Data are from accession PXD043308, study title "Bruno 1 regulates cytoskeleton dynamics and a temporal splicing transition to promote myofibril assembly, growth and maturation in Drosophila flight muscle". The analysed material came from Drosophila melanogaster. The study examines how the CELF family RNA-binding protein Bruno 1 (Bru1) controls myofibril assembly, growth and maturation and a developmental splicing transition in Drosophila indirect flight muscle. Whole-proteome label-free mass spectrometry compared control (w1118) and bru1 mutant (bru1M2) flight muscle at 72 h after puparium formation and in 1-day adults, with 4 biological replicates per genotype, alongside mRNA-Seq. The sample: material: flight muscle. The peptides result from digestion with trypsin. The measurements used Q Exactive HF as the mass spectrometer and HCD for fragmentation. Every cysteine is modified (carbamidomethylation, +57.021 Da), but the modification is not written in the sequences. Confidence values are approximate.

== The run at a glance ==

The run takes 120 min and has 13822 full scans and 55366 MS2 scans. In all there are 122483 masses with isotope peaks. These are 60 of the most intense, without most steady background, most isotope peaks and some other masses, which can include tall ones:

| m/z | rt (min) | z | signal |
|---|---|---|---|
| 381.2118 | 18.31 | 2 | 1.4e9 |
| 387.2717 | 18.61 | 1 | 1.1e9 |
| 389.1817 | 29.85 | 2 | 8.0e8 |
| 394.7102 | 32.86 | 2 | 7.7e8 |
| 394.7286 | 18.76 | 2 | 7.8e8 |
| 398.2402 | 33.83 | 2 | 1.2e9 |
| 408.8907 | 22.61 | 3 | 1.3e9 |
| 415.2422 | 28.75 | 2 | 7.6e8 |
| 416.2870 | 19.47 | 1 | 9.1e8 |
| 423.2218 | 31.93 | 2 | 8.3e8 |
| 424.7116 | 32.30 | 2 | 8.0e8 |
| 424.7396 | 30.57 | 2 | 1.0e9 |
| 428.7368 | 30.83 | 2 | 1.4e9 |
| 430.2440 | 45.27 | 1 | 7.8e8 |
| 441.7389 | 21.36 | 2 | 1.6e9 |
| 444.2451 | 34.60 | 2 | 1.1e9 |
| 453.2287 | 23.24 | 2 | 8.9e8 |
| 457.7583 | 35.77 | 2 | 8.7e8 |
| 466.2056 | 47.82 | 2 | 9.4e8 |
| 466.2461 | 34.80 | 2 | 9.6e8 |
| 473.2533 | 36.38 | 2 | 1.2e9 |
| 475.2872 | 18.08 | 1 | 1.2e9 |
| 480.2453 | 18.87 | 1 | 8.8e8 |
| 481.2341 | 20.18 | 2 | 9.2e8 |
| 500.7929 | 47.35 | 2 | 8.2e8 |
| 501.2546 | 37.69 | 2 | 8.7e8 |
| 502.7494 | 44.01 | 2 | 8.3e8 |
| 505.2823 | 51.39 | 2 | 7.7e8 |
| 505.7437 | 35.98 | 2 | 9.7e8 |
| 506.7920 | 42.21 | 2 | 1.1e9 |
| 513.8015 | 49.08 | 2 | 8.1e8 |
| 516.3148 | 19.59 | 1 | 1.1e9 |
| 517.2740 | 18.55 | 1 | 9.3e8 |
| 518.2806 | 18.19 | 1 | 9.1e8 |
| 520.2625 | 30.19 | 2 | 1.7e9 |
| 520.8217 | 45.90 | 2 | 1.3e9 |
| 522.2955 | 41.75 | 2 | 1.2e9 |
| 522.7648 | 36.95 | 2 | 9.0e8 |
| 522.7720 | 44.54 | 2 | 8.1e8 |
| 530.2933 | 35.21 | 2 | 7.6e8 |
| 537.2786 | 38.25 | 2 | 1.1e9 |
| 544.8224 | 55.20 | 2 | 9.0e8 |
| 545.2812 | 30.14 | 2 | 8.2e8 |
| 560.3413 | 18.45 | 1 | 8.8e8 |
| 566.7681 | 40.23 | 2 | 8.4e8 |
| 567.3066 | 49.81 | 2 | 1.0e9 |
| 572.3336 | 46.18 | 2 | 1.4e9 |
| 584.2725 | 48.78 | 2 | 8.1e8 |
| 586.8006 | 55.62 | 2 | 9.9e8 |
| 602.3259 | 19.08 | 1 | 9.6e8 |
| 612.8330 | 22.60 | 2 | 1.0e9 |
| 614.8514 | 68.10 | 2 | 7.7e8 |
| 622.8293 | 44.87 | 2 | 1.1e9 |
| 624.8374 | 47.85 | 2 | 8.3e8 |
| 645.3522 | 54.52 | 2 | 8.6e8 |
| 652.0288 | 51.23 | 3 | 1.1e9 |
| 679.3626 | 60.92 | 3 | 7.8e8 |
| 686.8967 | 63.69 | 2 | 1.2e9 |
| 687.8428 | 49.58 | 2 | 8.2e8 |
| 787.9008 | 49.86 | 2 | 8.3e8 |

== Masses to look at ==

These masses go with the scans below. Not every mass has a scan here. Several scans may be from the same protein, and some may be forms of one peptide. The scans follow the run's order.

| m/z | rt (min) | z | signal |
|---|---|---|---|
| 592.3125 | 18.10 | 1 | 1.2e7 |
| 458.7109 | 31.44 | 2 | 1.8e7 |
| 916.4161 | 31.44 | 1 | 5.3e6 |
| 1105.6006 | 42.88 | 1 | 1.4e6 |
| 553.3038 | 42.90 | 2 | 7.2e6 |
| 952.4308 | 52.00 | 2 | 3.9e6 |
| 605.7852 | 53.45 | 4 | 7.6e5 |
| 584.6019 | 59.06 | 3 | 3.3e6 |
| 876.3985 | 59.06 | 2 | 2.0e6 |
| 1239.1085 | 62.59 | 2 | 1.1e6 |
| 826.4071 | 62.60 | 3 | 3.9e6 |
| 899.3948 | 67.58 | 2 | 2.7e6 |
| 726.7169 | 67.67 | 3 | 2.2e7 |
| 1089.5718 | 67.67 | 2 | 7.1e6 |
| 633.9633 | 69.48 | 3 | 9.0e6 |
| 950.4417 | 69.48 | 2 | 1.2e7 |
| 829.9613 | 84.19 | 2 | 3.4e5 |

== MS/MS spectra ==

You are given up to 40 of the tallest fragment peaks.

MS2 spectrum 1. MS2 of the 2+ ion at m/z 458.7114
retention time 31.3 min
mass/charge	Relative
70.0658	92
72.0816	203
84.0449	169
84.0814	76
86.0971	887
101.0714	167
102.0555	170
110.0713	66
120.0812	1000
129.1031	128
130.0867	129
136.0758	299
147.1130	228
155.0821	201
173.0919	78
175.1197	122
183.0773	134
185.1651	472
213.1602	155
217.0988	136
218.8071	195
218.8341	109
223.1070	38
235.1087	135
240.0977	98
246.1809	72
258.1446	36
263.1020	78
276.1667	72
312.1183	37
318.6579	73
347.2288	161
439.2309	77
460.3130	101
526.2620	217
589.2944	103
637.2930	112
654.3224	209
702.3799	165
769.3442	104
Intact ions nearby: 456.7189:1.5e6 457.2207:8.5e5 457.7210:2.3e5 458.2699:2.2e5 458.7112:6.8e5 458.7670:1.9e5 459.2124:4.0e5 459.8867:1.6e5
Interpretation: FDQSYTR
Confidence in the match: secure
From: Protein Obscurin (Obsc, A8DYP0)
Interpreted peaks: y1 175.1197, y2 276.1667, y3 439.2309, y4 526.2620, y5 654.3224, y6 769.3442, b2 263.1020, y5-17 637.2930, y5-18(2+) 318.6579, a2 235.1087, Q-17 immonium 84.0449, Q immonium 101.0714, F immonium 120.0812, Y immonium 136.0758

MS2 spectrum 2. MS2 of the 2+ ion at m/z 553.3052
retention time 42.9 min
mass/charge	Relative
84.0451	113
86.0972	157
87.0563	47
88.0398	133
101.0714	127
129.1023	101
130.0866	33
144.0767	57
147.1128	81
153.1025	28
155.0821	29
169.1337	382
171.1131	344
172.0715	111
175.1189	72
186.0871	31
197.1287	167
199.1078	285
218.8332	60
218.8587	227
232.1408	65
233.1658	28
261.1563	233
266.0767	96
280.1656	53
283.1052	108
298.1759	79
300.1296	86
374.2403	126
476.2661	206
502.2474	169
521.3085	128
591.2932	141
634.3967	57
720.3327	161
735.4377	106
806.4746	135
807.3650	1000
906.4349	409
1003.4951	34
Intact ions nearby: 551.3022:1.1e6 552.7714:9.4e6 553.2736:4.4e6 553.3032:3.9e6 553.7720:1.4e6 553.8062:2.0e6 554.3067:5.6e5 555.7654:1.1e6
Interpretation: NGQATLFINK
Confidence in the match: secure
From: Protein Obscurin (Obsc, A8DYP0)
Interpreted peaks: y1 147.1128, y2 261.1563, y3 374.2403, y4 521.3085, y5 634.3967, y6 735.4377, y7 806.4746, b2 172.0715, b3 300.1296, y1-18 129.1023, y1-17 130.0866, b3-17 283.1052, a1 87.0563, a2 144.0767, Q-17 immonium 84.0451, L/I immonium 86.0972, Q immonium 101.0714
Apparently also in the isolation window: TPVSEDMLGR (2+), giving y1 175.1189, b2 199.1078, y2 232.1408, b3 298.1759, y4 476.2661, y5 591.2932, y6 720.3327, y7 807.3650, y8 906.4349

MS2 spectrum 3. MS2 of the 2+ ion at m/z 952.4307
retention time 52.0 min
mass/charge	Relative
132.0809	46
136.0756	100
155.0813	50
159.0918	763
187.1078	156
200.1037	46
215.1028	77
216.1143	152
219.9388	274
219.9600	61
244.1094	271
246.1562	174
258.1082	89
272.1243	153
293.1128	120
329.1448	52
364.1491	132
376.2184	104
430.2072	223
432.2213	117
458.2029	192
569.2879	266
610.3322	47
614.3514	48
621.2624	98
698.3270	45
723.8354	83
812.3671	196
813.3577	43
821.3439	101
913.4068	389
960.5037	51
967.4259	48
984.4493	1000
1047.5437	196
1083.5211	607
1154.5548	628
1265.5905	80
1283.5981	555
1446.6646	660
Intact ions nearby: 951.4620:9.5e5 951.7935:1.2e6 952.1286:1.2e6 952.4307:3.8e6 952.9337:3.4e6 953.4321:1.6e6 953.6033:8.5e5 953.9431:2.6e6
Interpretation: DVGWYEAVATNEHGEAR
Confidence in the match: secure
From: Protein Obscurin (Obsc, A8DYP0)
Interpreted peaks: y2 246.1562, y4 432.2213, y6 698.3270, y7 812.3671, y8 913.4068, y9 984.4493, y10 1083.5211, y11 1154.5548, y12 1283.5981, y13 1446.6646, y13(2+) 723.8354, b2 215.1028, b3 272.1243, b4 458.2029, b5 621.2624, b7 821.3439, y9-17 967.4259, y12-18 1265.5905, a2 187.1078, a4 430.2072, GW-28 internal 216.1143, GW internal 244.1094, GEA internal 258.1082, YE internal 293.1128, YEA internal 364.1491, Y immonium 136.0756, W immonium 159.0918

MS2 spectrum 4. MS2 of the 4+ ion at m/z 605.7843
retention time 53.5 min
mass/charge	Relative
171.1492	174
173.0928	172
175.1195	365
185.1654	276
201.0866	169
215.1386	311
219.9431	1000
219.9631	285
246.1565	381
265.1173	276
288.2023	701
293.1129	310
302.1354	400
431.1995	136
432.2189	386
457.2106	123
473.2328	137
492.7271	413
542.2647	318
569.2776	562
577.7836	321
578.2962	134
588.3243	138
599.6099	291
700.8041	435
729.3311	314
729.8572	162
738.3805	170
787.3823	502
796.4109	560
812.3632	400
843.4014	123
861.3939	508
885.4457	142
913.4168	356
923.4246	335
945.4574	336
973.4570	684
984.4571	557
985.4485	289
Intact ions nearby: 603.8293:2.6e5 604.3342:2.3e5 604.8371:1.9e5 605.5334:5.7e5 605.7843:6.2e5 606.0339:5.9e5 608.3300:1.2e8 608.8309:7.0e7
Interpretation: MLDRDVGWYEAVATNEHGEAR at M+1
Confidence in the match: secure
From: Protein Obscurin (Obsc, A8DYP0)
Interpreted peaks: y1 175.1195, y2 246.1565, y4 432.2189, y5 569.2776, y7 812.3632, y8 913.4168, y8(2+) 457.2106, y9 984.4571, y9(2+) 492.7271, y10(2+) 542.2647, y11(2+) 577.7836, b7 787.3823, b8 973.4570, b15(2+) 861.3939, b17-18(2+) 985.4485, a8 945.4574, AT internal 173.0928, EA internal 201.0866, YE-28 internal 265.1173, YE internal 293.1129

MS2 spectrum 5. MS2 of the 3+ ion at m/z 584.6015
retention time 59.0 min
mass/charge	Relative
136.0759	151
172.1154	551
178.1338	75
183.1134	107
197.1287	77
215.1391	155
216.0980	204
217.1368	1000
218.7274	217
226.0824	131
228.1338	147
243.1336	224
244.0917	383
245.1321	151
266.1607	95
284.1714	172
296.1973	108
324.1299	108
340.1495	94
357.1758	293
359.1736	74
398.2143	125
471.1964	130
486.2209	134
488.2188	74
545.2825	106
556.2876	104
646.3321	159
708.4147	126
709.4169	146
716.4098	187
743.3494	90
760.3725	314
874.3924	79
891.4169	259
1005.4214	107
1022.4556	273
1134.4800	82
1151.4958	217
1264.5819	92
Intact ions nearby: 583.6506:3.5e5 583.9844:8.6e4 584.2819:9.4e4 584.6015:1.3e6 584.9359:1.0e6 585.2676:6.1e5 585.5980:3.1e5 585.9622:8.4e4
Interpretation: MLNELEMMNTFNHK
Confidence in the match: secure
From: Protein Obscurin (Obsc, A8DYP0)
Interpreted peaks: y2 284.1714, y3 398.2143, y4 545.2825, y5 646.3321, y6 760.3725, y7 891.4169, y8 1022.4556, y9 1151.4958, y10 1264.5819, b2 245.1321, b3 359.1736, b4 488.2188, y2-18 266.1607, y6-17 743.3494, y7-17 874.3924, y8-17 1005.4214, y9-17 1134.4800, a2 217.1368, EL-28 internal 215.1391, NT internal 216.0980, NE-18 internal 226.0824, LN internal 228.1338, EL internal 243.1336, NE internal 244.0917, LNE internal 357.1758, NELE internal 486.2209

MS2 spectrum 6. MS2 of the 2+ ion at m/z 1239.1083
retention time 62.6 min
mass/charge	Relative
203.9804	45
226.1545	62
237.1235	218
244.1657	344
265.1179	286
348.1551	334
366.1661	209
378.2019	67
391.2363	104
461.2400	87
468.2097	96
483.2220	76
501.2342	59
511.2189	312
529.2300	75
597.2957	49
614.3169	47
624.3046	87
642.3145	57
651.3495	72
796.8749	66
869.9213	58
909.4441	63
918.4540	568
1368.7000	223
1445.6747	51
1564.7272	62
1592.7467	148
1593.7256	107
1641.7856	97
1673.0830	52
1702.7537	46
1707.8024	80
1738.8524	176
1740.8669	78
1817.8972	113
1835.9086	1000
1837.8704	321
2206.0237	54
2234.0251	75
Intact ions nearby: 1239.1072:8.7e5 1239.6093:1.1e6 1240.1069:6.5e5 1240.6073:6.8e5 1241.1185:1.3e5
Interpretation: TYTYLPPGTDFRPETSPYFPK
Confidence in the match: secure
From: Protein Obscurin (Obsc, A8DYP0)
Interpreted peaks: y2 244.1657, y3 391.2363, y5 651.3495, y11 1368.7000, y14 1641.7856, y15 1738.8524, y15(2+) 869.9213, y16 1835.9086, y16(2+) 918.4540, b2 265.1179, b3 366.1661, b4 529.2300, b5 642.3145, b19 2234.0251, y2-18 226.1545, y16-18 1817.8972, y16-18(2+) 909.4441, b3-18 348.1551, b4-18 511.2189, b5-18 624.3046, a2 237.1235, a4 501.2342, a5 614.3169, TYL internal 378.2019, PPGTD internal 468.2097

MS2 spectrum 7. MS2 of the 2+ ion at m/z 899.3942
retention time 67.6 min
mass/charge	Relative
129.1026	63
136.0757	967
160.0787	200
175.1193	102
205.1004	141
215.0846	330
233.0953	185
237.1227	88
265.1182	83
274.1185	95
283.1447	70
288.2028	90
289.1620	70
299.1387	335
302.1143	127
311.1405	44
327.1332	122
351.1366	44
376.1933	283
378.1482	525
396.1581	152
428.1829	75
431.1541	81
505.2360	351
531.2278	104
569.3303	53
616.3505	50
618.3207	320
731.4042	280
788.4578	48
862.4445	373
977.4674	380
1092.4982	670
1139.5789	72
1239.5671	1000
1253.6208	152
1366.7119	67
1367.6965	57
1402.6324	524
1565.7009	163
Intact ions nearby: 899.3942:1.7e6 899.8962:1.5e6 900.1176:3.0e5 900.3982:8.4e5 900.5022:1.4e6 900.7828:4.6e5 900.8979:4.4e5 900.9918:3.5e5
Interpretation: MTYYFDDMLIESGGR
Confidence in the match: secure
From: Protein Obscurin (Obsc, A8DYP0)
Interpreted peaks: y1 175.1193, y3 289.1620, y4 376.1933, y5 505.2360, y6 618.3207, y7 731.4042, y8 862.4445, y9 977.4674, y10 1092.4982, y11 1239.5671, y12 1402.6324, y13 1565.7009, b2 233.0953, b3 396.1581, b2-18 215.0846, b3-18 378.1482, a2 205.1004, TY-28 internal 237.1227, TY internal 265.1182, YF-28 internal 283.1447, YY-28 internal 299.1387, YF internal 311.1405, YY internal 327.1332, TYY internal 428.1829, Y immonium 136.0757

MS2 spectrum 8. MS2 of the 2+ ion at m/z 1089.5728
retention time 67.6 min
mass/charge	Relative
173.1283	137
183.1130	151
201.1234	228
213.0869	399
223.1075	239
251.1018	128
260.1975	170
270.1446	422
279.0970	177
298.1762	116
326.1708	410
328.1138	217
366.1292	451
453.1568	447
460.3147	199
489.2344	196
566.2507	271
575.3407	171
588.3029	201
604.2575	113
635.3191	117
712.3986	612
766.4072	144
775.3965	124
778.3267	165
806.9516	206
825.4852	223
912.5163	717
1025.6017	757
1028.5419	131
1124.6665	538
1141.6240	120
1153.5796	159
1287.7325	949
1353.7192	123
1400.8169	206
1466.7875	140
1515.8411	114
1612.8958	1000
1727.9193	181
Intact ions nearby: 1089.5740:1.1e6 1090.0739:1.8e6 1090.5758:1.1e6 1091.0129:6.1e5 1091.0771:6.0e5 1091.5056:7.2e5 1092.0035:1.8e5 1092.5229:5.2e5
Interpretation: ISSYDPDIYVLSIHDSIIK
Confidence in the match: secure
From: Protein Obscurin (Obsc, A8DYP0)
Interpreted peaks: y2 260.1975, y4 460.3147, y5 575.3407, y6 712.3986, y7 825.4852, y8 912.5163, y9 1025.6017, y10 1124.6665, y11 1287.7325, y12 1400.8169, y13 1515.8411, y14 1612.8958, y14(2+) 806.9516, y15 1727.9193, b2 201.1234, b5 566.2507, b7 778.3267, b2-18 183.1130, b3-18 270.1446, a2 173.1283, DP internal 213.0869, SY-28 internal 223.1075, SY internal 251.1018, YD internal 279.0970, PDI internal 326.1708, DPD internal 328.1138, SYD internal 366.1292, PDIY internal 489.2344, PDIYV internal 588.3029

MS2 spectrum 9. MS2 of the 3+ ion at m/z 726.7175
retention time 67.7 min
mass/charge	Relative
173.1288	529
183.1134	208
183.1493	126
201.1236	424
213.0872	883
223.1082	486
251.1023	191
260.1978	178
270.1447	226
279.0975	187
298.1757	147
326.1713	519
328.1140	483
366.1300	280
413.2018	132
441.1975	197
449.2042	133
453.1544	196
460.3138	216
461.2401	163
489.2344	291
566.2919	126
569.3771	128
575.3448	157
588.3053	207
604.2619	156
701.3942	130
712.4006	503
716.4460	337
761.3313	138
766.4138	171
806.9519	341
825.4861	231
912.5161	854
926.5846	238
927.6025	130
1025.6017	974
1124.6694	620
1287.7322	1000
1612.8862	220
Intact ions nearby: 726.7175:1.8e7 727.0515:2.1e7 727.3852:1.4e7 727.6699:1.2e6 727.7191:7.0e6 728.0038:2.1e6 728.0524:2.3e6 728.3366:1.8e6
Same neutral mass as scan 8, at another charge and at about the same time. Recurring here: that scan's y6, y7, y8, y9, y10, y11, y14 and y14(2+).
Interpretation: ISSYDPDIYVLSIHDSIIK
Confidence in the match: secure
From: Protein Obscurin (Obsc, A8DYP0)
Interpreted peaks: y2 260.1978, y4 460.3138, y5 575.3448, y6 712.4006, y7 825.4861, y8 912.5161, y9 1025.6017, y10 1124.6694, y11 1287.7322, y14 1612.8862, y14(2+) 806.9519, b2 201.1236, b2-18 183.1134, b3-18 270.1447, a2 173.1288, DP internal 213.0872, SY-28 internal 223.1082, SY internal 251.1023, YD internal 279.0975, PDI internal 326.1713, DPD internal 328.1140, SYD internal 366.1300, DPDI internal 441.1975, PDIY internal 489.2344, PDIYV internal 588.3053

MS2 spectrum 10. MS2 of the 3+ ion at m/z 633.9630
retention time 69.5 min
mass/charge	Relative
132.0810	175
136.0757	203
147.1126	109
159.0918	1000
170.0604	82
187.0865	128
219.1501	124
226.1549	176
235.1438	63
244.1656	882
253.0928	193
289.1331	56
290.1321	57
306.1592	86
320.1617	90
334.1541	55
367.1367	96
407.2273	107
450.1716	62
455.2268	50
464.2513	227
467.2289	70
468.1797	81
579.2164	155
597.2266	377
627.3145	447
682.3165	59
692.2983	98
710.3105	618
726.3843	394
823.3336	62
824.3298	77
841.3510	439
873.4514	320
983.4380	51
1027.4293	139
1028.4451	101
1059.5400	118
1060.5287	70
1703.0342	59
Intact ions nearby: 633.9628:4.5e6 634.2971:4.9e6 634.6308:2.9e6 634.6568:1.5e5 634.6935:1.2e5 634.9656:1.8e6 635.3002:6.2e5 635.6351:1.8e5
Interpretation: DHNTELMWFVYGYPK
Confidence in the match: secure
From: Protein Obscurin (Obsc, A8DYP0)
Interpreted peaks: y1 147.1126, y2 244.1656, y3 407.2273, y4 464.2513, y5 627.3145, y6 726.3843, y7 873.4514, b2 253.0928, b3 367.1367, b4 468.1797, b5 597.2266, b6 710.3105, b7 841.3510, b8 1027.4293, y2-18 226.1549, b4-18 450.1716, b5-18 579.2164, b6-18 692.2983, b7-18 823.3336, b7-17 824.3298, a6 682.3165, WF-28 internal 306.1592, VYG internal 320.1617, WF internal 334.1541, FVYG internal 467.2289, Y immonium 136.0757, W immonium 159.0918

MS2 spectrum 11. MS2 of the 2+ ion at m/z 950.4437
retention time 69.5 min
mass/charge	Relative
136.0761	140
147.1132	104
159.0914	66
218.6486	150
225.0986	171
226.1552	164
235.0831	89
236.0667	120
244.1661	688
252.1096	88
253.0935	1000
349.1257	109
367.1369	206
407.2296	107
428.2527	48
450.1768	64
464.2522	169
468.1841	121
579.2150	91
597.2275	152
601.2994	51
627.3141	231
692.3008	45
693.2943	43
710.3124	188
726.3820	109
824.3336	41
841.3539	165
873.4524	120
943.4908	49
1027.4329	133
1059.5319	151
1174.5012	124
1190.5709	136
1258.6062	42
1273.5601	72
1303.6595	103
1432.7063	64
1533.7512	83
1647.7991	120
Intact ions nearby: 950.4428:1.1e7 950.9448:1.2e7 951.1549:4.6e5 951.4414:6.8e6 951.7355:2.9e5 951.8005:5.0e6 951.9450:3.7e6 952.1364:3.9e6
Same neutral mass as scan 10, at another charge and at about the same time. Recurring here: that scan's b8, y1, y2, y3, y4, y5, y6 and y7.
Interpretation: DHNTELMWFVYGYPK
Confidence in the match: secure
From: Protein Obscurin (Obsc, A8DYP0)
Interpreted peaks: y1 147.1132, y2 244.1661, y3 407.2296, y4 464.2522, y5 627.3141, y6 726.3820, y7 873.4524, y8 1059.5319, y9 1190.5709, y10 1303.6595, y11 1432.7063, y12 1533.7512, y13 1647.7991, b2 253.0935, b3 367.1369, b4 468.1841, b5 597.2275, b6 710.3124, b7 841.3539, b8 1027.4329, b9 1174.5012, b10 1273.5601, y2-18 226.1552, b2-18 235.0831, b3-18 349.1257, b4-18 450.1768, b5-18 579.2150, b6-18 692.3008, b7-17 824.3336, a2 225.0986, HN internal 252.1096, Y immonium 136.0761, W immonium 159.0914

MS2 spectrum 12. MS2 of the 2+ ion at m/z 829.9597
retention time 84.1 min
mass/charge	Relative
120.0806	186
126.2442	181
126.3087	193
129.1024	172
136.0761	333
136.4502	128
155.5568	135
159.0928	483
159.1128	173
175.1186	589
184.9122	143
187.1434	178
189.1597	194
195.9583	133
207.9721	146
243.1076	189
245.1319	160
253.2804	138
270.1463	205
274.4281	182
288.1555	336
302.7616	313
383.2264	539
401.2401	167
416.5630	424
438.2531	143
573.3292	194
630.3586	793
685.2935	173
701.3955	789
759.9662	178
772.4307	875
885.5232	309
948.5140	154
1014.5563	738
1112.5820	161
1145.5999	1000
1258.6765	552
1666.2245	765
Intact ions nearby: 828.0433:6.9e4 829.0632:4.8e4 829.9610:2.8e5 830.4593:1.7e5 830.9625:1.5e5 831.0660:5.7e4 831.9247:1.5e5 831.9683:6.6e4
Interpretation: SVTLIMELAAGGELVR
Confidence in the match: secure
From: Protein Obscurin (Obsc, A8DYP0)
Interpreted peaks: y1 175.1186, y5 573.3292, y6 630.3586, y7 701.3955, y8 772.4307, y9 885.5232, y10 1014.5563, y11 1145.5999, y12 1258.6765, b3 288.1555, b4 401.2401, b3-18 270.1463, b4-18 383.2264, a2 159.1128, IM internal 245.1319

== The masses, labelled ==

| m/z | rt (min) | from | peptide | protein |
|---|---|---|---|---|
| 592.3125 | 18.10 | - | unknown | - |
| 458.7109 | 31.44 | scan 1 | FDQSYTR | Obsc |
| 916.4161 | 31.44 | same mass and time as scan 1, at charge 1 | FDQSYTR | Obsc |
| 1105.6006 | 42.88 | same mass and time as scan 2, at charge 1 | NGQATLFINK | Obsc |
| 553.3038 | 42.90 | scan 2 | NGQATLFINK | Obsc |
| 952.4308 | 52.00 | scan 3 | DVGWYEAVATNEHGEAR | Obsc |
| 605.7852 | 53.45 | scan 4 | MLDRDVGWYEAVATNEHGEAR at M+1 | Obsc |
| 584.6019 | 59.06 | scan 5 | MLNELEMMNTFNHK | Obsc |
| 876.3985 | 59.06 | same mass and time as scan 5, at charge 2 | MLNELEMMNTFNHK | Obsc |
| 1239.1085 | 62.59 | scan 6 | TYTYLPPGTDFRPETSPYFPK | Obsc |
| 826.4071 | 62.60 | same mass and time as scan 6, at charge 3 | TYTYLPPGTDFRPETSPYFPK | Obsc |
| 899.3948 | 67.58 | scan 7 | MTYYFDDMLIESGGR | Obsc |
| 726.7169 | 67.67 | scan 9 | ISSYDPDIYVLSIHDSIIK | Obsc |
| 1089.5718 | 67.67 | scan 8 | ISSYDPDIYVLSIHDSIIK | Obsc |
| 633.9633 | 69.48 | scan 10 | DHNTELMWFVYGYPK | Obsc |
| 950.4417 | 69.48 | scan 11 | DHNTELMWFVYGYPK | Obsc |
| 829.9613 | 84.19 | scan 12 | SVTLIMELAAGGELVR | Obsc |

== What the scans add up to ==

- Scans 1, 2, 3, 4, 5, 6, 7, 8, 9, 10, 11 and 12: 10 peptides of Protein Obscurin (Obsc, A8DYP0). These scans cover residues 2936-2956, 2987-3001, 3004-3056, 3115-3133, 3227-3240 and 3254-3269 of its 4218 residues.